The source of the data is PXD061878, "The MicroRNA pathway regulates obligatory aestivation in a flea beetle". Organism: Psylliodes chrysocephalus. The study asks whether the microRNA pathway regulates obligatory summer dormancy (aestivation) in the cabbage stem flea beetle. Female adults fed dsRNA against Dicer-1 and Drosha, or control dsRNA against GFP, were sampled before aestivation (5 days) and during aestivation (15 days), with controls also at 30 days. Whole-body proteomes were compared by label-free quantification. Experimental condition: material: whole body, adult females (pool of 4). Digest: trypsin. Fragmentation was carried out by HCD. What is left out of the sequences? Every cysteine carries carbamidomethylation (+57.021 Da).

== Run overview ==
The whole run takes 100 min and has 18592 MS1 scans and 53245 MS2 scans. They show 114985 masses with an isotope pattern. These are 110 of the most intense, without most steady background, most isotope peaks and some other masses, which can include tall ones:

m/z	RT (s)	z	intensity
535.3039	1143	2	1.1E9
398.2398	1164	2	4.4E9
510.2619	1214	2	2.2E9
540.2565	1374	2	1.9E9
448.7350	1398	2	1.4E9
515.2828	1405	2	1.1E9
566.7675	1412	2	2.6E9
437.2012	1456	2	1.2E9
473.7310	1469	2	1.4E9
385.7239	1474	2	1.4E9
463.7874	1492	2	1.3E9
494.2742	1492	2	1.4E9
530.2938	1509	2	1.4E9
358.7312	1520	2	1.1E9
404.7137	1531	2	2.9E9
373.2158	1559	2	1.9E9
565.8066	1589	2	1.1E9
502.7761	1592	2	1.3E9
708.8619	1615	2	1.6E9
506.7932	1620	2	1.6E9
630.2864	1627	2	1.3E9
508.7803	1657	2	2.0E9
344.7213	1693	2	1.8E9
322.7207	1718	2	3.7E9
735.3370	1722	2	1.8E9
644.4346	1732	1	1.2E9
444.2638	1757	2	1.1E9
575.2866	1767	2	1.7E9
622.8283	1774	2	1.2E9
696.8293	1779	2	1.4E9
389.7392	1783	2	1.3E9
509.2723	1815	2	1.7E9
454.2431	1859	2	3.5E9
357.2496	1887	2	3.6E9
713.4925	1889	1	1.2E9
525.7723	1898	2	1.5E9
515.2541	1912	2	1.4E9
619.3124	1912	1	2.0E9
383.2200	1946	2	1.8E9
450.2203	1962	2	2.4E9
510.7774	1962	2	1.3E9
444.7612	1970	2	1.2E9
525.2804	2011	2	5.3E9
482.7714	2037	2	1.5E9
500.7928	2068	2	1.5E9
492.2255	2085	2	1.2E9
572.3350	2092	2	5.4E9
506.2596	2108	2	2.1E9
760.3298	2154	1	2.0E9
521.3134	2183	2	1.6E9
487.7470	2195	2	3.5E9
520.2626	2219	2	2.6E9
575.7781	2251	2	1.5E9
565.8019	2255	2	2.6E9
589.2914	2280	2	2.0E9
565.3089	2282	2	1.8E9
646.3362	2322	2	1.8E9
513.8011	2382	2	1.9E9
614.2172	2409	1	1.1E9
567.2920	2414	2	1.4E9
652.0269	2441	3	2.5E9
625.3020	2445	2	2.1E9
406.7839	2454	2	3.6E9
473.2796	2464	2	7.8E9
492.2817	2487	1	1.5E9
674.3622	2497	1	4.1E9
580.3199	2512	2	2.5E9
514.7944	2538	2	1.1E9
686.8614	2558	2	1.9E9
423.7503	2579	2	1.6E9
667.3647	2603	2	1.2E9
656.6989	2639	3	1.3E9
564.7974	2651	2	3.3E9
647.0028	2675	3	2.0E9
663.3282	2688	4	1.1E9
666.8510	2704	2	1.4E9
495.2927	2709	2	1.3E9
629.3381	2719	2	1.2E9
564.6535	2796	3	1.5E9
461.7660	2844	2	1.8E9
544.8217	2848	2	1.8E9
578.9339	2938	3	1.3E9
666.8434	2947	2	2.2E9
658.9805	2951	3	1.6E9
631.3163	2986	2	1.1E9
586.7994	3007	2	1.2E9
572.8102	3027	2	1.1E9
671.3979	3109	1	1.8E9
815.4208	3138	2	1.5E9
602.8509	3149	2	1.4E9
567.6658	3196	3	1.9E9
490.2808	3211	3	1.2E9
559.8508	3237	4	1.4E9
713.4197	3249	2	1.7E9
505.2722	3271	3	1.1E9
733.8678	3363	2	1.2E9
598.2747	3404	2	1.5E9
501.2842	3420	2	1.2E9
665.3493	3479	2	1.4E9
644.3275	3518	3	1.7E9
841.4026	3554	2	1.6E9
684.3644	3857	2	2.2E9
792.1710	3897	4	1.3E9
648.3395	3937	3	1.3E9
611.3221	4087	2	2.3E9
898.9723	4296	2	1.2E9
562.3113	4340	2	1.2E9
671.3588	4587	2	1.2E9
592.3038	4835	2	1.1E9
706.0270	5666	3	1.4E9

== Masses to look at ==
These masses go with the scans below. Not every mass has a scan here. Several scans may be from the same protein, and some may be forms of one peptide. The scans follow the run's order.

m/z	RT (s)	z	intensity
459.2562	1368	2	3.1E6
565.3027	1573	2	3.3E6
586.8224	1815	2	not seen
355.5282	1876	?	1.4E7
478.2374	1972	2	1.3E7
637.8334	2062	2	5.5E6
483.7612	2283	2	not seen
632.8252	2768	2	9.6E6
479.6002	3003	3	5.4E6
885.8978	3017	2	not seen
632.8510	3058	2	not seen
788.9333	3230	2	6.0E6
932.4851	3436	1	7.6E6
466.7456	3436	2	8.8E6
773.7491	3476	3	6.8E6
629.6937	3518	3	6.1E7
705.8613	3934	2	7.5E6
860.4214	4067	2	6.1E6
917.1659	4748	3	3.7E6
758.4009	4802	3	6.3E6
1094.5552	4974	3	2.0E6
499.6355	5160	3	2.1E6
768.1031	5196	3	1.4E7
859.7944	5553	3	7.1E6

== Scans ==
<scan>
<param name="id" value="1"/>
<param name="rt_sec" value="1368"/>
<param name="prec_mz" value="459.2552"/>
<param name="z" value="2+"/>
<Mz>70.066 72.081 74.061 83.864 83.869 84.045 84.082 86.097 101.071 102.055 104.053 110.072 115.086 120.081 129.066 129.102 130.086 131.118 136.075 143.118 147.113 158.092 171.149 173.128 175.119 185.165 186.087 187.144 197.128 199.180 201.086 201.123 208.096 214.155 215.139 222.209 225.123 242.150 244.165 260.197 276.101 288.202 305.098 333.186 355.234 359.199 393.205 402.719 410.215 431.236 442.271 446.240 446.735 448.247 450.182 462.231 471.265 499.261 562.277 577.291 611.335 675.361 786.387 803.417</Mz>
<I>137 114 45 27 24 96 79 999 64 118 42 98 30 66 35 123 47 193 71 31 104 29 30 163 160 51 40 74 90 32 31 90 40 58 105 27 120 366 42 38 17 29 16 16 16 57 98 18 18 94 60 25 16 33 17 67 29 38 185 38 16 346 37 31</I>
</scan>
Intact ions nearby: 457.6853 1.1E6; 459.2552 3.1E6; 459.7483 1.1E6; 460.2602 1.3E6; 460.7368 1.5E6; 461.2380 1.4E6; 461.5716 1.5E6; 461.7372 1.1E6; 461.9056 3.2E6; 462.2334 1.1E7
Match: IQIMANAR with an M+1 precursor
ID confidence: 75%
Source protein: Lysine--tRNA ligase (PSYICH_LOCUS4064, A0A9P0CNK6), if the peptide is right
Annotated peaks:
mz,ion
175.119,y1
431.236,y4
562.277,y5
675.361,y6
803.417,y7
242.150,b2
355.234,b3
158.092,y1-NH3
786.387,y7-NH3
225.123,b2-NH3
214.155,a2
186.087,int(AN)
84.045,immonium Q-NH3
86.097,immonium L/I
101.071,immonium Q
104.053,immonium M

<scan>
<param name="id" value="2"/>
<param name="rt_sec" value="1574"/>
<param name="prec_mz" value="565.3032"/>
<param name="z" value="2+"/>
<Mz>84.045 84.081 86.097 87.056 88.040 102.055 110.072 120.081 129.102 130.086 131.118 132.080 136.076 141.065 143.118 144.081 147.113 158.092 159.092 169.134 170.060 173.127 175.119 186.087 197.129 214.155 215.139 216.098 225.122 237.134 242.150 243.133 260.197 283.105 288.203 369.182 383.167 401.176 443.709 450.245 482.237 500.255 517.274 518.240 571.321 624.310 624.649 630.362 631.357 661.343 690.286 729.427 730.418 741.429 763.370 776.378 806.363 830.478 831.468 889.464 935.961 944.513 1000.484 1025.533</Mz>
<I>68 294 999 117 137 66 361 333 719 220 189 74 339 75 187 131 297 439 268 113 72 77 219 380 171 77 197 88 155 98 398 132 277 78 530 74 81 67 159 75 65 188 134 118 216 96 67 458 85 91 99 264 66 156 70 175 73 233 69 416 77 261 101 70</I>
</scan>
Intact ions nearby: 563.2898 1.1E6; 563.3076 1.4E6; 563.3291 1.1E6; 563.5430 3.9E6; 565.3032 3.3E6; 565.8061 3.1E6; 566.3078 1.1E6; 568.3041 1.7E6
Match: NANTVINDIR
ID confidence: 99%
Source protein: Ornithine aminotransferase (PSYICH_LOCUS10401, A0A9P0CVX1)
Annotated peaks:
mz,ion
175.119,y1
288.203,y2
517.274,y4
630.362,y5
729.427,y6
830.478,y7
944.513,y8
186.087,b2
401.176,b4
500.255,b5
283.105,b3-NH3
383.167,b4-H2O
482.237,b5-H2O
87.056,a1
158.092,a2
86.097,immonium L/I
88.040,immonium D

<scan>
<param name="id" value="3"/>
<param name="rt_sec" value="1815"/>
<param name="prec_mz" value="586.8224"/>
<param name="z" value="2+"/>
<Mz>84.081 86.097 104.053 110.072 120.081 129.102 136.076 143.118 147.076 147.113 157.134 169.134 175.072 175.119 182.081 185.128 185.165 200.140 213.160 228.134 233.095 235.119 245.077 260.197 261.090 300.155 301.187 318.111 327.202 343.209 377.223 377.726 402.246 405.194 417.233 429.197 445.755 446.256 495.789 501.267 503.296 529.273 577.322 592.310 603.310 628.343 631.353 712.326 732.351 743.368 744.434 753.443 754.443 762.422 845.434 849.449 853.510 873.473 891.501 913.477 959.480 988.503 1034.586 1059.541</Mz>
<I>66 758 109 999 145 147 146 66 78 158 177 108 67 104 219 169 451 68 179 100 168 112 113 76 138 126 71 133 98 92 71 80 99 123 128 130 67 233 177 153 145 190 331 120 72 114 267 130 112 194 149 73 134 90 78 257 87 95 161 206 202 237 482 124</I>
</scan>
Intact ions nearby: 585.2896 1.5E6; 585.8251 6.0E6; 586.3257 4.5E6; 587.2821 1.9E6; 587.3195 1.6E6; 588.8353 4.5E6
Match: IADEIQTGLGR
ID confidence: 90%
Source protein: Ornithine aminotransferase (PSYICH_LOCUS10401, A0A9P0CVX1)
Annotated peaks:
mz,ion
175.119,y1
402.246,y4
503.296,y5
631.353,y6
744.434,y7
873.473,y8
988.503,y9
1059.541,y10
185.128,b2
300.155,b3
429.197,b4
157.134,a2
228.134,int(GLG)
86.097,immonium L/I

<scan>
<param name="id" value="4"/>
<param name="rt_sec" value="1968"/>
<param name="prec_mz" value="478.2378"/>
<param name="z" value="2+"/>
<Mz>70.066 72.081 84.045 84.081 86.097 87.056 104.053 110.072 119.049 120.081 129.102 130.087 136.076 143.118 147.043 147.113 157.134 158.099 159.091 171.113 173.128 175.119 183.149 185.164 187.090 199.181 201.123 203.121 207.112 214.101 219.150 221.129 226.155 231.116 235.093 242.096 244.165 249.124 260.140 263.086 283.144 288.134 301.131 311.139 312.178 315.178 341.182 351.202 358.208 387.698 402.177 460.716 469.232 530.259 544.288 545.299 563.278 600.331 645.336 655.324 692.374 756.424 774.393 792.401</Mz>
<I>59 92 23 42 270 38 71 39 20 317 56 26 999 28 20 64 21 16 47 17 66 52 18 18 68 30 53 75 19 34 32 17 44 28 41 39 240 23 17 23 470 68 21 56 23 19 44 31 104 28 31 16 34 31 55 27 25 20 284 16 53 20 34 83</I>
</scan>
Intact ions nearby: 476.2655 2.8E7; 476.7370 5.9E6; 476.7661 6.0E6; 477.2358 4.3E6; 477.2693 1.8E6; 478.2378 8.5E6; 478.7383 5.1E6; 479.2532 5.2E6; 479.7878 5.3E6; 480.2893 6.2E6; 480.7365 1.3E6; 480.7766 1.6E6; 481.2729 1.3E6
Match: YFTWNPK
ID confidence: 99%
Source protein: Glucosidase II subunit alpha (PSYICH_LOCUS11593, A0A9P0GJ09)
Annotated peaks:
mz,ion
147.113,y1
244.165,y2
358.208,y3
544.288,y4
645.336,y5
792.401,y6
311.139,b2
129.102,y1-H2O
130.087,y1-NH3
226.155,y2-H2O
341.182,y3-NH3
774.393,y6-H2O
387.698,y6-H2O++
283.144,a2
469.232,precursor-H2O++
221.129,int(FT-CO)
249.124,int(FT)
260.140,int(TW-CO)
288.134,int(TW)
301.131,int(WN)
402.177,int(TWN)
70.066,immonium P
84.081,immonium K-NH3
87.056,immonium N
120.081,immonium F
136.076,immonium Y
159.091,immonium W

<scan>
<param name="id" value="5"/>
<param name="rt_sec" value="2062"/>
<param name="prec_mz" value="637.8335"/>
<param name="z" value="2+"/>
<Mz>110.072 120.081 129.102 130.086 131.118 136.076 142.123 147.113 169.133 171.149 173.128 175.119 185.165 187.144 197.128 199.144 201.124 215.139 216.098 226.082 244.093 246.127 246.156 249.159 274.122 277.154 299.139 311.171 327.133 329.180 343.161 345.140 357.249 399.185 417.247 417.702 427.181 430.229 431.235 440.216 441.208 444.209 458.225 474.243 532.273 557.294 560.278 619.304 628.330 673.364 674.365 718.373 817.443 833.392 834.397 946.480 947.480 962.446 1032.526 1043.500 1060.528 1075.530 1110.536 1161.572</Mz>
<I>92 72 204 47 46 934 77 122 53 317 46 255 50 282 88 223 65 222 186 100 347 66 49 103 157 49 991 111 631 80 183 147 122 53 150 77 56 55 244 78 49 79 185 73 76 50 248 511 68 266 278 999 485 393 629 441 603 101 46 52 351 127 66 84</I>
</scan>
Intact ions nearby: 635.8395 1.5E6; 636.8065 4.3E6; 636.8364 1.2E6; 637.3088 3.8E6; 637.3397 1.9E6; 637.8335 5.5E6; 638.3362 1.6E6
Match: LTNEVVSDLER
ID confidence: 99%
Source protein: Glutaminyl-peptide cyclotransferase (PSYICH_LOCUS7866, A0A9P0GEV3)
Annotated peaks:
mz,ion
175.119,y1
417.247,y3
532.273,y4
619.304,y5
718.373,y6
817.443,y7
946.480,y8
1060.528,y9
1161.572,y10
215.139,b2
329.180,b3
458.225,b4
557.294,b5
1043.500,y9-NH3
197.128,b2-H2O
311.171,b3-H2O
440.216,b4-H2O
187.144,a2
430.229,a4
343.161,int(NEV)
345.140,int(TNE)
444.209,int(TNEV)
Probably mixed in: YYICLEGQAR, charge 2, m/z 636.81; its peaks: y2 246.156, b2 327.133, y4 431.235, y5 560.278, y6 673.364, y7 833.392

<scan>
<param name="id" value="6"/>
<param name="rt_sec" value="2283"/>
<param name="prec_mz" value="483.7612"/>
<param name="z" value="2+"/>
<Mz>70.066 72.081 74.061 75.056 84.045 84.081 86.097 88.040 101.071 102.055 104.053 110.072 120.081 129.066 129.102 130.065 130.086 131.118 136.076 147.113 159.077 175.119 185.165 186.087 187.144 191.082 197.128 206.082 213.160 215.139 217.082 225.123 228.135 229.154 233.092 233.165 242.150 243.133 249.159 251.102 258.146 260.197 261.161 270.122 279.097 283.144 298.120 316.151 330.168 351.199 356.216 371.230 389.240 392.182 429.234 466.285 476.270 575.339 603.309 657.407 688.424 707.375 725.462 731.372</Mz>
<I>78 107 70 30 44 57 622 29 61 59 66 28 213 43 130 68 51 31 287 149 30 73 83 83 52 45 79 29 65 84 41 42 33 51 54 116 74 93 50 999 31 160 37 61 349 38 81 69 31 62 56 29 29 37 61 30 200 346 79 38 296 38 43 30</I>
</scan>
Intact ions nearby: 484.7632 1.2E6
Match: DYIVSELK
ID confidence: 99%
Source protein: Glutaminyl-peptide cyclotransferase (PSYICH_LOCUS7866, A0A9P0GEV3)
Annotated peaks:
mz,ion
147.113,y1
260.197,y2
389.240,y3
476.270,y4
575.339,y5
688.424,y6
279.097,b2
392.182,b3
129.102,y1-H2O
130.086,y1-NH3
371.230,y3-H2O
88.040,a1
251.102,a2
185.165,int(IV-CO)
213.160,int(IV)
215.139,int(EL-CO)
217.082,int(SE)
225.123,int(EL-H2O)
243.133,int(EL)
316.151,int(VSE)
330.168,int(SEL)
429.234,int(IVSE)
72.081,immonium V
84.045,immonium E-H2O
84.081,immonium K-NH3
86.097,immonium L/I
102.055,immonium E
136.076,immonium Y

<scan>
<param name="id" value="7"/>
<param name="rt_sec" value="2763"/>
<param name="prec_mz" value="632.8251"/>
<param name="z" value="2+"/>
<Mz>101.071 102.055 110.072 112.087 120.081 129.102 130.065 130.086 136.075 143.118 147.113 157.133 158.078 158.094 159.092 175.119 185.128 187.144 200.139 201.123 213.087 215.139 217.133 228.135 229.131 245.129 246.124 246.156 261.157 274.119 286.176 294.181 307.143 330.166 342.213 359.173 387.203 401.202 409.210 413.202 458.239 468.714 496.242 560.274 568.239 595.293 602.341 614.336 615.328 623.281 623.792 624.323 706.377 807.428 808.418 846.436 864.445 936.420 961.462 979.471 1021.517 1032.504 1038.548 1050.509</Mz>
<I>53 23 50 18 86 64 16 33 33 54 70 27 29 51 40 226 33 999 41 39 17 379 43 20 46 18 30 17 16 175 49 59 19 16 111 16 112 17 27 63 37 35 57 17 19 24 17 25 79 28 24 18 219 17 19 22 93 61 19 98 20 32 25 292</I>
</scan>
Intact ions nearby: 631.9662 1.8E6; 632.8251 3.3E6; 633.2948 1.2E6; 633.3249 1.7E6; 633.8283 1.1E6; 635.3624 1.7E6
Match: TLADGTPLSDFK
ID confidence: 99%
Source protein: Glucosidase II subunit alpha (PSYICH_LOCUS11593, A0A9P0GJ09)
Annotated peaks:
mz,ion
147.113,y1
294.181,y2
409.210,y3
496.242,y4
706.377,y6
807.428,y7
864.445,y8
979.471,y9
1050.509,y10
215.139,b2
286.176,b3
401.202,b4
129.102,y1-H2O
130.086,y1-NH3
846.436,y8-H2O
961.462,y9-H2O
1032.504,y10-H2O
187.144,a2
157.133,int(LA-CO)
185.128,int(LA)
201.123,int(LS)
413.202,int(PLSD)
560.274,int(PLSDF)
120.081,immonium F

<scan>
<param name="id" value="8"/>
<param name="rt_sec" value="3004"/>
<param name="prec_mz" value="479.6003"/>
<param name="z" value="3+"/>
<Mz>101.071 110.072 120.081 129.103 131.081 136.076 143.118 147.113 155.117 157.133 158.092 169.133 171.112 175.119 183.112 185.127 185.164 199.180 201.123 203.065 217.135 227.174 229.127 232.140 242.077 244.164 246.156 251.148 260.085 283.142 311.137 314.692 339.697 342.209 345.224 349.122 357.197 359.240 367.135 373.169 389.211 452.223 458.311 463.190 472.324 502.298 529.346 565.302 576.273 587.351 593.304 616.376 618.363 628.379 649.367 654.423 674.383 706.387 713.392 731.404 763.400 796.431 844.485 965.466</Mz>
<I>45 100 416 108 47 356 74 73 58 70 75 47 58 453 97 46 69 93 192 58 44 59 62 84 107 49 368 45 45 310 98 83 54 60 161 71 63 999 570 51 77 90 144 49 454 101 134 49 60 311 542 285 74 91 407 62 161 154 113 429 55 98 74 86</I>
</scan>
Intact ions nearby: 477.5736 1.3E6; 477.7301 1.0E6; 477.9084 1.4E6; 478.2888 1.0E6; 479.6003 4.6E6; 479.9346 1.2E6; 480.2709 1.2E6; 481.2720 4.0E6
Match: DNHILLGSDILAR
ID confidence: 99%
Source protein: Glucosidase II subunit alpha (PSYICH_LOCUS11593, A0A9P0GJ09)
Annotated peaks:
mz,ion
175.119,y1
246.156,y2
359.240,y3
472.324,y4
587.351,y5
674.383,y6
731.404,y7
844.485,y8
367.135,b3
593.304,b5
706.387,b6
965.466,b9
158.092,y1-NH3
229.127,y2-NH3
342.209,y3-NH3
713.392,y7-H2O
357.197,y7-H2O++
349.122,b3-H2O
463.190,b4-NH3
576.273,b5-NH3
143.118,int(LG-CO)
157.133,int(LA-CO)
171.112,int(LG)
185.127,int(LA)
199.180,int(IL-CO)
203.065,int(SD)
227.174,int(IL)
242.077,int(GSD-H2O)
251.148,int(HI)
260.085,int(GSD)
373.169,int(LGSD)
110.072,immonium H

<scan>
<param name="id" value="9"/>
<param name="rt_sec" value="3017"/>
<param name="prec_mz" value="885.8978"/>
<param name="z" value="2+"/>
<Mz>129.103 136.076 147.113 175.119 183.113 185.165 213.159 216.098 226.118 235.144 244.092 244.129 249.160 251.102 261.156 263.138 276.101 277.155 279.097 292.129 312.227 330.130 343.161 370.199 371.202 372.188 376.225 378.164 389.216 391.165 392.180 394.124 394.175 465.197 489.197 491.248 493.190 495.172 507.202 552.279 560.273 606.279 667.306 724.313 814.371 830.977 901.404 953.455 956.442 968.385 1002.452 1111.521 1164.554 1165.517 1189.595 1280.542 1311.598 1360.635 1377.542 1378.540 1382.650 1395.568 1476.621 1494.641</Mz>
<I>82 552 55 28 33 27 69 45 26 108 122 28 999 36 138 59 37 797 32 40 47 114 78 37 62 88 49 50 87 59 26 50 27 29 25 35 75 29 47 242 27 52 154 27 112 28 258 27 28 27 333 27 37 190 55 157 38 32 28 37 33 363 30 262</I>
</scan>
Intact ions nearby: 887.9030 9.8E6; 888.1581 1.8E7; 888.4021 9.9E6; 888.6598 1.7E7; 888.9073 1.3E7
Match: LYVDDYTSFDYQNK
ID confidence: 99%
Source protein: Glucosidase II subunit alpha (PSYICH_LOCUS11593, A0A9P0GJ09)
Annotated peaks:
mz,ion
147.113,y1
261.156,y2
389.216,y3
552.279,y4
667.306,y5
814.371,y6
901.404,y7
1002.452,y8
1165.517,y9
1280.542,y10
1395.568,y11
1494.641,y12
277.155,b2
376.225,b3
491.248,b4
606.279,b5
129.103,y1-H2O
244.129,y2-NH3
371.202,y3-H2O
372.188,y3-NH3
1378.540,y11-NH3
1476.621,y12-H2O
249.160,a2
235.144,int(YV-CO)
251.102,int(DY-CO)
263.138,int(YV)
279.097,int(DY)
292.129,int(YQ)
330.130,int(VDD)
378.164,int(YVD)
394.124,int(DDY)
493.190,int(YVDD)
495.172,int(DDYT)
136.076,immonium Y

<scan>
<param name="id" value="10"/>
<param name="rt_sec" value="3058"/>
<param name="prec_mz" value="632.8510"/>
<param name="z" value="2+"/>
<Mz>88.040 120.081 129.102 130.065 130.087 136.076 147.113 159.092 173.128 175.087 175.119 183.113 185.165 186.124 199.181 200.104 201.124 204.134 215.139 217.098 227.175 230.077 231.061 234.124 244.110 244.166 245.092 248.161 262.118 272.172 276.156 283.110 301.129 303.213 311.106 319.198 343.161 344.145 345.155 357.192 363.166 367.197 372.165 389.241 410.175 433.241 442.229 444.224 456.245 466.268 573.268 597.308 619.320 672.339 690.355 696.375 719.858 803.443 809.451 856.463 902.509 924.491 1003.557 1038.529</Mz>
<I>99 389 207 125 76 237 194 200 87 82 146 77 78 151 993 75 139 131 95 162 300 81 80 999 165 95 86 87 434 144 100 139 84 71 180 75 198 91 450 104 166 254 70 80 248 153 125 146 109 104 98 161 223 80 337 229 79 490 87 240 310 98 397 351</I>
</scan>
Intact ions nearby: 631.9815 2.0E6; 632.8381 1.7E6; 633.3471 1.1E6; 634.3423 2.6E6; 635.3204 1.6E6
Match: IINDIVMVYGK
ID confidence: 99%
Source protein: pseudouridine 5'-phosphatase (PSYICH_LOCUS13887, A0A9P0D6K5)
Annotated peaks:
mz,ion
147.113,y1
204.134,y2
367.197,y3
466.268,y4
597.308,y5
696.375,y6
924.491,y8
1038.529,y9
227.175,b2
456.245,b4
129.102,y1-H2O
130.087,y1-NH3
186.124,y2-H2O
199.181,a2
343.161,int(IND)
442.229,int(NDIV)
88.040,immonium D
136.076,immonium Y
Probably mixed in: NFTVLAWNATK, charge 2, m/z 632.84; its peaks: y2 248.161, b2 262.118, y3 319.198, b3 363.166, y4 433.241, y5 619.320, y6 690.355, y7 803.443, y8 902.509, y9 1003.557

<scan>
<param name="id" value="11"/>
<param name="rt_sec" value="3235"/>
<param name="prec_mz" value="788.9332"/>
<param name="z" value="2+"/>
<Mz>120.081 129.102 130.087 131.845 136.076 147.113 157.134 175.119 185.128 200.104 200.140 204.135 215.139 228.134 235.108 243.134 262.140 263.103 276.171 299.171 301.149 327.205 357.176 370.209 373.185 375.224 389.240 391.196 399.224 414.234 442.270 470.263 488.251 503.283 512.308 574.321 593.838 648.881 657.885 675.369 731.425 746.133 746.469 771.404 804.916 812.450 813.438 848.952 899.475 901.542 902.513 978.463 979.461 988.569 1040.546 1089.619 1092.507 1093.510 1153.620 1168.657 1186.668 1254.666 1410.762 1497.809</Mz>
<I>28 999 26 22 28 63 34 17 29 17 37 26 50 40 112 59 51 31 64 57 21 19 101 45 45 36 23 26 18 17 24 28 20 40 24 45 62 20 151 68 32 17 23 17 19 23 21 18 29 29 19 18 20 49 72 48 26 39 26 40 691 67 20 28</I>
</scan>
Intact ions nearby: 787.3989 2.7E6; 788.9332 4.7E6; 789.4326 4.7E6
Match: DFKPTSLLTAQLDK
ID confidence: 99%
Source protein: Glucosidase II subunit alpha (PSYICH_LOCUS11593, A0A9P0GJ09)
Annotated peaks:
mz,ion
147.113,y1
262.140,y2
375.224,y3
503.283,y4
574.321,y5
675.369,y6
901.542,y8
988.569,y9
1089.619,y10
1186.668,y11
593.838,y11++
657.885,y12++
731.425,y13++
263.103,b2
391.196,b3
488.251,b4
129.102,y1-H2O
130.087,y1-NH3
442.270,y8-H2O++
1168.657,y11-H2O
648.881,y12-H2O++
373.185,b3-H2O
771.404,b7-H2O
235.108,a2
200.104,int(AQ)
215.139,int(LT)
276.171,int(FK)
301.149,int(TAQ)
327.205,int(KPT)
357.176,int(QLD)
399.224,int(PTSL)
414.234,int(KPTS)
512.308,int(PTSLL)
120.081,immonium F

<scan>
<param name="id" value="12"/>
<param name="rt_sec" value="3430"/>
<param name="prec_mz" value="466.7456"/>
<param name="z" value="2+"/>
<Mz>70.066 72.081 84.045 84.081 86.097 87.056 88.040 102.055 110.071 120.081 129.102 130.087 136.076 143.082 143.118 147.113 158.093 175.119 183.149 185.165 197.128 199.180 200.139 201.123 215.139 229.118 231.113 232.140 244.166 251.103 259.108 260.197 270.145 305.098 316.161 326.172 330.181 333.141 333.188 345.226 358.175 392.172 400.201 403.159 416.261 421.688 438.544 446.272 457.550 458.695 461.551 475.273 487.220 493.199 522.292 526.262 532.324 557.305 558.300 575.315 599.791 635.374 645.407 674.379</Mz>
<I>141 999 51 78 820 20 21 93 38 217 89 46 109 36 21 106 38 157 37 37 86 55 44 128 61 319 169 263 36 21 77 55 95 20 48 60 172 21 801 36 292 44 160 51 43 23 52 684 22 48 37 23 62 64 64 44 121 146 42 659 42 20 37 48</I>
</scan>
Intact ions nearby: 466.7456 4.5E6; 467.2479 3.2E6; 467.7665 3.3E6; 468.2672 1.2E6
Match: (pyro)-QFVEITGR
ID confidence: 99%
Source protein: Glucosidase II subunit alpha (PSYICH_LOCUS11593, A0A9P0GJ09)
Annotated peaks:
mz,ion
175.119,y1
232.140,y2
333.188,y3
446.272,y4
575.315,y5
674.379,y6
259.108,b2
358.175,b3
487.220,b4
158.093,y1-NH3
316.161,y3-NH3
557.305,y5-H2O
84.045,a1
231.113,a2
330.181,a3
197.128,int(IT-H2O)
201.123,int(VE-CO)
215.139,int(IT)
229.118,int(VE)
72.081,immonium V
86.097,immonium L/I
102.055,immonium E
120.081,immonium F

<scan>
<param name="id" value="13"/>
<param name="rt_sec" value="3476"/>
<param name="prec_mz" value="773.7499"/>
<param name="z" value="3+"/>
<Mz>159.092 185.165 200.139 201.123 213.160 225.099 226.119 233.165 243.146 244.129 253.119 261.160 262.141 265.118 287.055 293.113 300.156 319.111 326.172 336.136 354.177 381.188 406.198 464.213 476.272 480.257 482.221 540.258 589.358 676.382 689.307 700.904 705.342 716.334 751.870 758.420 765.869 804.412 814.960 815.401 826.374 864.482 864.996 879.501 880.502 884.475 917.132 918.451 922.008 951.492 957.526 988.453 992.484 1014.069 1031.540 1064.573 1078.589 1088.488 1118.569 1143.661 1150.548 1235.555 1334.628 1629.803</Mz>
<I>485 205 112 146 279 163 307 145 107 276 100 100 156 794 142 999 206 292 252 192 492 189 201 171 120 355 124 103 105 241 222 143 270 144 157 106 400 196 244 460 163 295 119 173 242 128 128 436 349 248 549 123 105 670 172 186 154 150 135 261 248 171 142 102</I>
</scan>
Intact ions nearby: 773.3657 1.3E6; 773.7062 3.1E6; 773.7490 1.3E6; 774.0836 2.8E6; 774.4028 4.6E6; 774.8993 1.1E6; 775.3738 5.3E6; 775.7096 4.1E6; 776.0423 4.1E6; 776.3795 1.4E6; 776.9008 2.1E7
Match: YELADVLDKEPTKLDITIDK
ID confidence: 99%
Source protein: Glucosidase II subunit alpha (PSYICH_LOCUS11593, A0A9P0GJ09)
Annotated peaks:
mz,ion
262.141,y2
476.272,y4
589.358,y5
1143.661,y10
700.904,y12++
758.420,y13++
814.960,y14++
922.008,y16++
957.526,y17++
1014.069,y18++
676.382,y18+++
1078.589,y19++
293.113,b2
406.198,b3
804.412,b7
244.129,y2-H2O
265.118,a2
300.156,int(LAD)

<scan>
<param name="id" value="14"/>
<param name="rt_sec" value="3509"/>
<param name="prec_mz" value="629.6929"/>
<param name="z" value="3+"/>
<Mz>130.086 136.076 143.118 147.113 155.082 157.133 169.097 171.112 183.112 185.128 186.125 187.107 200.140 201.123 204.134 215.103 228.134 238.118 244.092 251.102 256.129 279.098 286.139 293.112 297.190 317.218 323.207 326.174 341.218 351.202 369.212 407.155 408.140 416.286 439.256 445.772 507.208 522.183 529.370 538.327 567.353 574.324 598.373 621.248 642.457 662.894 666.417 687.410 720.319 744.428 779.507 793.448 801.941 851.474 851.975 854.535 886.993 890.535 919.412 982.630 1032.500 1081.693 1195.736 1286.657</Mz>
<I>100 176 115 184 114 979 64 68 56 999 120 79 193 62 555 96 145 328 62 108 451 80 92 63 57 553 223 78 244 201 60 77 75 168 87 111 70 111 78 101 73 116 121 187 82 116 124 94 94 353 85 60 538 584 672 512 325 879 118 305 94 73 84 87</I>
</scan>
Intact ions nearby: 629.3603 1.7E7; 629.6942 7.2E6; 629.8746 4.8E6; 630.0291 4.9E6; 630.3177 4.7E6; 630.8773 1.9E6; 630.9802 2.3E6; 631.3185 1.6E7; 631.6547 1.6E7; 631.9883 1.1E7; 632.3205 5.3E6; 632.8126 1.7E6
Match: LAVDYEDVKPDILVLGK
ID confidence: 90%
Source protein: Ornithine aminotransferase (PSYICH_LOCUS10401, A0A9P0CVX1)
Annotated peaks:
mz,ion
147.113,y1
204.134,y2
317.218,y3
416.286,y4
529.370,y5
642.457,y6
854.535,y8
982.630,y9
1081.693,y10
185.128,b2
130.086,y1-NH3
186.125,y2-H2O
187.107,y2-NH3
157.133,a2
143.118,int(AV-CO)
171.112,int(AV)
215.103,int(VD)
251.102,int(DY-CO)
279.098,int(DY)
286.139,int(AVD)
293.112,int(YE)
408.140,int(DYE)
439.256,int(PDIL)
507.208,int(VDYE)
538.327,int(PDILV)
136.076,immonium Y

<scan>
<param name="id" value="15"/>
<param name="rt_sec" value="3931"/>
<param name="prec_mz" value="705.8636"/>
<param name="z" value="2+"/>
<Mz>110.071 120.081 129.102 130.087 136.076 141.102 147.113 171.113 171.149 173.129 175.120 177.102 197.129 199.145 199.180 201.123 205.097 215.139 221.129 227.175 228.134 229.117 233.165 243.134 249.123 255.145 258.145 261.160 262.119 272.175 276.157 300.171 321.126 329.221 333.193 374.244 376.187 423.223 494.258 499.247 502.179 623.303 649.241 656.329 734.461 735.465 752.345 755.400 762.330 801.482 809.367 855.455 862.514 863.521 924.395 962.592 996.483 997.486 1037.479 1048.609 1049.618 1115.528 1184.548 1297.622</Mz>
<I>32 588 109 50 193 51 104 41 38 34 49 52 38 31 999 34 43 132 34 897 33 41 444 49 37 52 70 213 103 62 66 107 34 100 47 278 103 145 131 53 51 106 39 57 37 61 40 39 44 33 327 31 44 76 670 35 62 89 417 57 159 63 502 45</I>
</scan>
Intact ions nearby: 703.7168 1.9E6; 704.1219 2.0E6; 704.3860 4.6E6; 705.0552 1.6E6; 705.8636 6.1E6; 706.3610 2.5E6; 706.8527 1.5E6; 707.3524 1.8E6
Match: LLFLDGEEAFEK
ID confidence: 99%
Source protein: Glutaminyl-peptide cyclotransferase (PSYICH_LOCUS7866, A0A9P0GEV3)
Annotated peaks:
mz,ion
147.113,y1
276.157,y2
423.223,y3
494.258,y4
623.303,y5
752.345,y6
809.367,y7
924.395,y8
1037.479,y9
1184.548,y10
1297.622,y11
227.175,b2
374.244,b3
129.102,y1-H2O
130.087,y1-NH3
258.145,y2-H2O
199.180,a2
201.123,int(LD-CO)
229.117,int(LD)
233.165,int(LF-CO)
261.160,int(LF)
376.187,int(FLD)
120.081,immonium F

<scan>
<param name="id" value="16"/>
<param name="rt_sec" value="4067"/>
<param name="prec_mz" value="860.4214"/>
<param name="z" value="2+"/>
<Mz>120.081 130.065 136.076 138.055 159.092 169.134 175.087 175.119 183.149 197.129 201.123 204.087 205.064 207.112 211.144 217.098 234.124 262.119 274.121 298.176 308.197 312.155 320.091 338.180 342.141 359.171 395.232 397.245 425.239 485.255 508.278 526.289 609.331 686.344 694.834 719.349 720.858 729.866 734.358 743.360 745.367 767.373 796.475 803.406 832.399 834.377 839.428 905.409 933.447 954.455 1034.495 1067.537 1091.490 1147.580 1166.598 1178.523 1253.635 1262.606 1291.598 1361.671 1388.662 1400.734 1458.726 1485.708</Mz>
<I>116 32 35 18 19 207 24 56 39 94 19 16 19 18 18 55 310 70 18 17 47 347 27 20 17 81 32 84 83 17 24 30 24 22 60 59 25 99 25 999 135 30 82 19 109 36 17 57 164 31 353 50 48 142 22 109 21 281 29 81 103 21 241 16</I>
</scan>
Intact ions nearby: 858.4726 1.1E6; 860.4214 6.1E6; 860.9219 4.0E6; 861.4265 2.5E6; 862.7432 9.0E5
Match: NFPVDITTSPYFYR
ID confidence: 99%
Source protein: Glucosidase II subunit alpha (PSYICH_LOCUS11593, A0A9P0GJ09)
Annotated peaks:
mz,ion
175.119,y1
338.180,y2
485.255,y3
745.367,y5
832.399,y6
933.447,y7
1034.495,y8
1147.580,y9
1262.606,y10
1361.671,y11
1458.726,y12
729.866,y12++
803.406,y13++
262.119,b2
359.171,b3
720.858,y12-H2O++
342.141,b3-NH3
234.124,a2
169.134,int(PV-CO)
197.129,int(PV)
312.155,int(PVD)
425.239,int(PVDI)
526.289,int(PVDIT)
120.081,immonium F
136.076,immonium Y
Probably mixed in: FSPPISWADQWTER, charge 2, m/z 860.41; its peaks: y5 719.349, y6 834.377, y7 905.409, y8 1091.490, y9 1178.523, y11 1388.662, y12 1485.708

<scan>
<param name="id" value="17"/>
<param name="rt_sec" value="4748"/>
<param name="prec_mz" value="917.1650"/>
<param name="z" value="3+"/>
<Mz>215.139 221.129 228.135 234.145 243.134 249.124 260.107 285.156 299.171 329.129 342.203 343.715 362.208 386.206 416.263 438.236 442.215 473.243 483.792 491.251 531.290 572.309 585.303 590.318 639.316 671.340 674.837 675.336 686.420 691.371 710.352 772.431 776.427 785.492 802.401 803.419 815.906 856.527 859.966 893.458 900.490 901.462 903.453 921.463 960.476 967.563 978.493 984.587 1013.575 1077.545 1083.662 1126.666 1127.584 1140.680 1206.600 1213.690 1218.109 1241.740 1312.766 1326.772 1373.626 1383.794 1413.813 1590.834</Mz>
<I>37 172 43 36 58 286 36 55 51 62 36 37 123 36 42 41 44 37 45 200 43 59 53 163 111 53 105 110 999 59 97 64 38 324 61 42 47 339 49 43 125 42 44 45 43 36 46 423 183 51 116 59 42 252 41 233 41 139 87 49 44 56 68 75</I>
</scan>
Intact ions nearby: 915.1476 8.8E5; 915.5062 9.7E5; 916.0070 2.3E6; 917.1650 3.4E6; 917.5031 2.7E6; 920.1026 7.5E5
Match: no reliable match
A peptide near this m/z would explain some peaks: TATFSISILQQIDAAVR, charge 2, m/z 917.51; its peaks: y4 416.263, y5 531.290, y7 772.431, y8 900.490, y9 1013.575, y10 1126.666, y11 1213.690, y12 1326.772, y13 1413.813

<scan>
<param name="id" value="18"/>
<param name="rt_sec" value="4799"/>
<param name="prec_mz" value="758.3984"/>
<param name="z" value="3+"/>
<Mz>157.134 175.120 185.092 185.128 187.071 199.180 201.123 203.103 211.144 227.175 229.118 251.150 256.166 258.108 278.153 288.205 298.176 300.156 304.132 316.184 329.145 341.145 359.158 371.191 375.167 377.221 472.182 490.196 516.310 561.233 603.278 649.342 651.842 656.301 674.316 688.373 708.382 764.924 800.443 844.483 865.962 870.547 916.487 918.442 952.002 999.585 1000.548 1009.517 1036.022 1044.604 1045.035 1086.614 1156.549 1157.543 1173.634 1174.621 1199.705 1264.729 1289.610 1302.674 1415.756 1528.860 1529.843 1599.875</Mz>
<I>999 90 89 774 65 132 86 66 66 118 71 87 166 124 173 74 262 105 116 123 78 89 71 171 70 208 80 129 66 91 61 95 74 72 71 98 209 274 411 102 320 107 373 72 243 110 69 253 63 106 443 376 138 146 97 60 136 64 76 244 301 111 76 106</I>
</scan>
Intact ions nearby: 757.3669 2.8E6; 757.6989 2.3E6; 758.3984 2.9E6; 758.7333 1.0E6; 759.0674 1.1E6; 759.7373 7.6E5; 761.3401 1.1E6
Match: ALADATMAIIEESIRPVDVMK
ID confidence: 99%
Source protein: Acylglycerol kinase, mitochondrial (PSYICH_LOCUS854, A0A9P0G3J8)
Annotated peaks:
mz,ion
278.153,y2
377.221,y3
688.373,y6
1173.634,y10
1302.674,y11
651.842,y11++
1415.756,y12
708.382,y12++
764.924,y13++
1599.875,y14
800.443,y14++
865.962,y15++
916.487,y16++
952.002,y17++
1009.517,y18++
1045.035,y19++
185.128,b2
256.166,b3
371.191,b4
674.316,b7
1036.022,y19-H2O++
656.301,b7-H2O
157.134,a2
187.071,int(AD)
199.180,int(II-CO)
201.123,int(SI)
227.175,int(II)
258.108,int(ADA)
300.156,int(LAD)
304.132,int(ATM)
359.158,int(ADAT)
375.167,int(ATMA)

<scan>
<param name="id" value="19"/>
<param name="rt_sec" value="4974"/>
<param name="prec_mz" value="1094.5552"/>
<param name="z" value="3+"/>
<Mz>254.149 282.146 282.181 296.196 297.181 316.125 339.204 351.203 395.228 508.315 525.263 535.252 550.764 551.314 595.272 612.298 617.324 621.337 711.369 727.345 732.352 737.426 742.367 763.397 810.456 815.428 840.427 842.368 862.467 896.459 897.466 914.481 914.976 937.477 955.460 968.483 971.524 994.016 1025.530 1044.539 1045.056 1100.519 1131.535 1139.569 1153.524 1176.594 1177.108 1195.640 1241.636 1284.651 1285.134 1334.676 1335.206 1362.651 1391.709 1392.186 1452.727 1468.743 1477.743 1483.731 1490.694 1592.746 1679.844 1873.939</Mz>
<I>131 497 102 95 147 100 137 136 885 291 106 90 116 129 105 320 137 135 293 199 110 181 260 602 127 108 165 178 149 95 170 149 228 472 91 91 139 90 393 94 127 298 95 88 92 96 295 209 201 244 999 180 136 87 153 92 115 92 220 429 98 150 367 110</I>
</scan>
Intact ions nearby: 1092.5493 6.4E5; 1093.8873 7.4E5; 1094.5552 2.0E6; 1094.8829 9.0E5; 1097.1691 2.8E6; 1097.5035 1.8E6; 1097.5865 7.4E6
Match: ALQDPLVCAYMVEPIQGEAGIYVPDAGYLK with an M+1 precursor
ID confidence: 70%
Next best: ALQDPLVCAYMVEPIQ(deam)GEAGIYVPDAGYLK - 15%
Deamidation and a 13C precursor both add about 1 Da.
Source protein: Ornithine aminotransferase (PSYICH_LOCUS10401, A0A9P0CVX1)
Annotated peaks for the leading candidate:
mz,ion
551.314,y5
763.397,y7
862.467,y8
1025.530,y9
1195.640,y11
1452.727,y14
525.263,b5
737.426,b7
897.466,b8
968.483,b9
1131.535,b10
1490.694,b13

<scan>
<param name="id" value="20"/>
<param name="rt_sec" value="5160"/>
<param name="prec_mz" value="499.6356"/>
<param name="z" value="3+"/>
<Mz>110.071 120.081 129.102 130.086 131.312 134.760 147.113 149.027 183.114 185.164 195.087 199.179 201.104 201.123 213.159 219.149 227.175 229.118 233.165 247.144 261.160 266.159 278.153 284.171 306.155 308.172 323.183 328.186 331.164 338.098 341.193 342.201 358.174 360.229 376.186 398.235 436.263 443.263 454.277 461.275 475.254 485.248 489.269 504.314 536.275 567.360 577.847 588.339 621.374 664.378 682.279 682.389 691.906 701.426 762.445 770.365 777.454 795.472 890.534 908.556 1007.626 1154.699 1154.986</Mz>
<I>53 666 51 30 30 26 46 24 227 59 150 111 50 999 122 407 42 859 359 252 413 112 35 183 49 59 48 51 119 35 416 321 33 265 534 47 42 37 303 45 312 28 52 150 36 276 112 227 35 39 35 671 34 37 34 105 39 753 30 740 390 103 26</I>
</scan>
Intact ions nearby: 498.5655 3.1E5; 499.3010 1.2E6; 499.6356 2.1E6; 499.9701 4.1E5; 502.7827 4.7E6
Match: IDLFVLLDLIGHK with an M+1 precursor
ID confidence: 99%
Source protein: Glutaminyl-peptide cyclotransferase (PSYICH_LOCUS7866, A0A9P0GEV3)
Annotated peaks:
mz,ion
147.113,y1
284.171,y2
341.193,y3
454.277,y4
567.360,y5
682.389,y6
795.472,y7
398.235,y7++
908.556,y8
1007.626,y9
504.314,y9++
1154.699,y10
577.847,y10++
691.906,y12++
229.118,b2
342.201,b3
489.269,b4
588.339,b5
701.426,b6
129.102,y1-H2O
130.086,y1-NH3
266.159,y2-H2O
323.183,y3-H2O
436.263,y4-H2O
664.378,y6-H2O
777.454,y7-H2O
201.123,a2
461.275,a4
185.164,int(VL-CO)
195.087,int(GH)
199.179,int(LL-CO)
213.159,int(VL)
219.149,int(FV-CO)
227.175,int(LL)
233.165,int(LF-CO)
247.144,int(FV)
261.160,int(LF)
308.172,int(IGH)
360.229,int(LFV)
376.186,int(DLF)
475.254,int(DLFV)
110.071,immonium H
120.081,immonium F

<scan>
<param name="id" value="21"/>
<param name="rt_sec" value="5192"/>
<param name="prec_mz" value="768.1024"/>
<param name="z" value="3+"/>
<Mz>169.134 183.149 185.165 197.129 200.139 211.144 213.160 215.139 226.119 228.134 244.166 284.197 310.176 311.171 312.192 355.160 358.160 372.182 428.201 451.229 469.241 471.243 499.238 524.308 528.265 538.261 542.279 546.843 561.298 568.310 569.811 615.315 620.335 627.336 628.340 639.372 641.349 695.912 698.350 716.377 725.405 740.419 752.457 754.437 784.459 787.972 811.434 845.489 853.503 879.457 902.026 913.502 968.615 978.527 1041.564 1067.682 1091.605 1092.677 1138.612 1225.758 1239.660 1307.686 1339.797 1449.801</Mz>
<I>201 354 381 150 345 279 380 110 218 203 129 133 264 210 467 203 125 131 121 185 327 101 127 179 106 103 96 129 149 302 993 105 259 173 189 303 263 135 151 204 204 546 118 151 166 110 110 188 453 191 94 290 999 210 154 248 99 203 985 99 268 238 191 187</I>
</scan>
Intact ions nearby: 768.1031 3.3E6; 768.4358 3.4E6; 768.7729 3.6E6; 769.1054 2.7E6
Match: IVVEELGLPITPQEFLTIYK
ID confidence: 98%
Source protein: pseudouridine 5'-phosphatase (PSYICH_LOCUS13887, A0A9P0D6K5)
Annotated peaks:
mz,ion
310.176,y2
524.308,y4
784.459,y6
913.502,y7
1041.564,y8
1138.612,y9
569.811,y9++
1239.660,y10
620.335,y10++
1449.801,y12
725.405,y12++
213.160,b2
740.419,b7
853.503,b8
561.298,y9-NH3++
185.165,a2
284.197,int(LGL)
312.192,int(PIT)
355.160,int(PQE)
358.160,int(VEE)
471.243,int(VEEL)
615.315,int(PQEFL)

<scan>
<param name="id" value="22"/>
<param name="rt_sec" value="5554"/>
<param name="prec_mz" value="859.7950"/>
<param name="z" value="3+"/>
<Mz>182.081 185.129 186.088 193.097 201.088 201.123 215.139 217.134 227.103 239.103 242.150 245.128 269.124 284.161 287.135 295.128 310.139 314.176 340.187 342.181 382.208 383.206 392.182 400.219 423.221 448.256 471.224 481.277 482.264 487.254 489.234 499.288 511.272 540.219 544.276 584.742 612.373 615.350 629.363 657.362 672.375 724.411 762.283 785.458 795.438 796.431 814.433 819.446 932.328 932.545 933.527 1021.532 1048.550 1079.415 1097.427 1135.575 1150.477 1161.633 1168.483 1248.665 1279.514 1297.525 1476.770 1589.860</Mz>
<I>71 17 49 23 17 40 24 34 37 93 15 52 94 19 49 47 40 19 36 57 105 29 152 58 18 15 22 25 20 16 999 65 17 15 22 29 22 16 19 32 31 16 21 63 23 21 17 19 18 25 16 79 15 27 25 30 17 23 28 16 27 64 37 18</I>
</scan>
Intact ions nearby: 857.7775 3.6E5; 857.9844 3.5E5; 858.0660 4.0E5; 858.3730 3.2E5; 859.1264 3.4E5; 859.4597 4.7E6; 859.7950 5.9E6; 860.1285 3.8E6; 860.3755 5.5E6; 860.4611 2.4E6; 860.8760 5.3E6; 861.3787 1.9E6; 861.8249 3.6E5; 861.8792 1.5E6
Match: NATLVLDSLTQFKPELFGLPPFE with an M+1 precursor
ID confidence: 90%
Source protein: pseudouridine 5'-phosphatase (PSYICH_LOCUS13887, A0A9P0D6K5)
Annotated peaks:
mz,ion
295.128,y2
392.182,y3
489.234,y4
186.088,b2
287.135,b3
400.219,b4
499.288,b5
612.373,b6
814.433,b8
471.224,y4-H2O
269.124,b3-H2O
382.208,b4-H2O
481.277,b5-H2O
482.264,b5-NH3
201.123,int(SL)
215.139,int(TL)
217.134,int(PF-CO)
227.103,int(PE)
245.128,int(PF)
340.187,int(PEL)
342.181,int(PPF)
487.254,int(PELF)
544.276,int(PELFG)
657.362,int(PELFGL)

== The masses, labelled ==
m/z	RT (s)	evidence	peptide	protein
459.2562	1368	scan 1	IQIMANAR with an M+1 precursor (uncertain)	Lysine--tRNA ligase (A0A9P0CNK6), if the peptide is right
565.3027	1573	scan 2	NANTVINDIR	Ornithine aminotransferase (A0A9P0CVX1)
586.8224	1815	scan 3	IADEIQTGLGR	Ornithine aminotransferase (A0A9P0CVX1)
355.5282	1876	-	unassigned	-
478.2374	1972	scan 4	YFTWNPK	Glucosidase II subunit alpha (A0A9P0GJ09)
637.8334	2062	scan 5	LTNEVVSDLER	Glutaminyl-peptide cyclotransferase (A0A9P0GEV3)
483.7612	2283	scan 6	DYIVSELK	Glutaminyl-peptide cyclotransferase (A0A9P0GEV3)
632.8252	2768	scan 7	TLADGTPLSDFK	Glucosidase II subunit alpha (A0A9P0GJ09)
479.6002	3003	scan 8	DNHILLGSDILAR	Glucosidase II subunit alpha (A0A9P0GJ09)
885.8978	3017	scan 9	LYVDDYTSFDYQNK	Glucosidase II subunit alpha (A0A9P0GJ09)
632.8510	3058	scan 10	IINDIVMVYGK	pseudouridine 5'-phosphatase (A0A9P0D6K5)
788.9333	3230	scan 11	DFKPTSLLTAQLDK	Glucosidase II subunit alpha (A0A9P0GJ09)
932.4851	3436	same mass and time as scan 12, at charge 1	(pyro)-QFVEITGR	Glucosidase II subunit alpha (A0A9P0GJ09)
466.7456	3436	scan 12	(pyro)-QFVEITGR	Glucosidase II subunit alpha (A0A9P0GJ09)
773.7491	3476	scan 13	YELADVLDKEPTKLDITIDK	Glucosidase II subunit alpha (A0A9P0GJ09)
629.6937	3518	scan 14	LAVDYEDVKPDILVLGK	Ornithine aminotransferase (A0A9P0CVX1)
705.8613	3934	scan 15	LLFLDGEEAFEK	Glutaminyl-peptide cyclotransferase (A0A9P0GEV3)
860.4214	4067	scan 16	NFPVDITTSPYFYR	Glucosidase II subunit alpha (A0A9P0GJ09)
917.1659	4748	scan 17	unassigned	-
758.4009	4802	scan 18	ALADATMAIIEESIRPVDVMK	Acylglycerol kinase, mitochondrial (A0A9P0G3J8)
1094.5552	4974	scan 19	ALQDPLVCAYMVEPIQGEAGIYVPDAGYLK with an M+1 precursor (uncertain)	Ornithine aminotransferase (A0A9P0CVX1)
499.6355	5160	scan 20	IDLFVLLDLIGHK with an M+1 precursor	Glutaminyl-peptide cyclotransferase (A0A9P0GEV3)
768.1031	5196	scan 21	IVVEELGLPITPQEFLTIYK	pseudouridine 5'-phosphatase (A0A9P0D6K5)
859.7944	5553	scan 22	NATLVLDSLTQFKPELFGLPPFE with an M+1 precursor	pseudouridine 5'-phosphatase (A0A9P0D6K5)

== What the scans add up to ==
- Scans 2, 3, 14 and 19: 4 peptides of Ornithine aminotransferase (PSYICH_LOCUS10401, A0A9P0CVX1). These scans cover residues 22-51, 65-75, 80-96 and 170-179 of its 250 residues.
- Scans 4, 7, 8, 9, 11, 12, 13 and 16: 8 peptides of Glucosidase II subunit alpha (PSYICH_LOCUS11593, A0A9P0GJ09). These scans cover residues 7-20, 64-83, 246-253, 306-312, 604-616, 656-669, 708-721 and 776-787 of its 802 residues.
- Scans 5, 6, 15 and 20: 4 peptides of Glutaminyl-peptide cyclotransferase (PSYICH_LOCUS7866, A0A9P0GEV3). These scans cover residues 75-82, 172-183 and 209-232 of its 353 residues.
- Scans 10, 21 and 22: 3 peptides of pseudouridine 5'-phosphatase (PSYICH_LOCUS13887, A0A9P0D6K5). These scans cover residues 27-37, 58-77 and 205-227 of its 227 residues.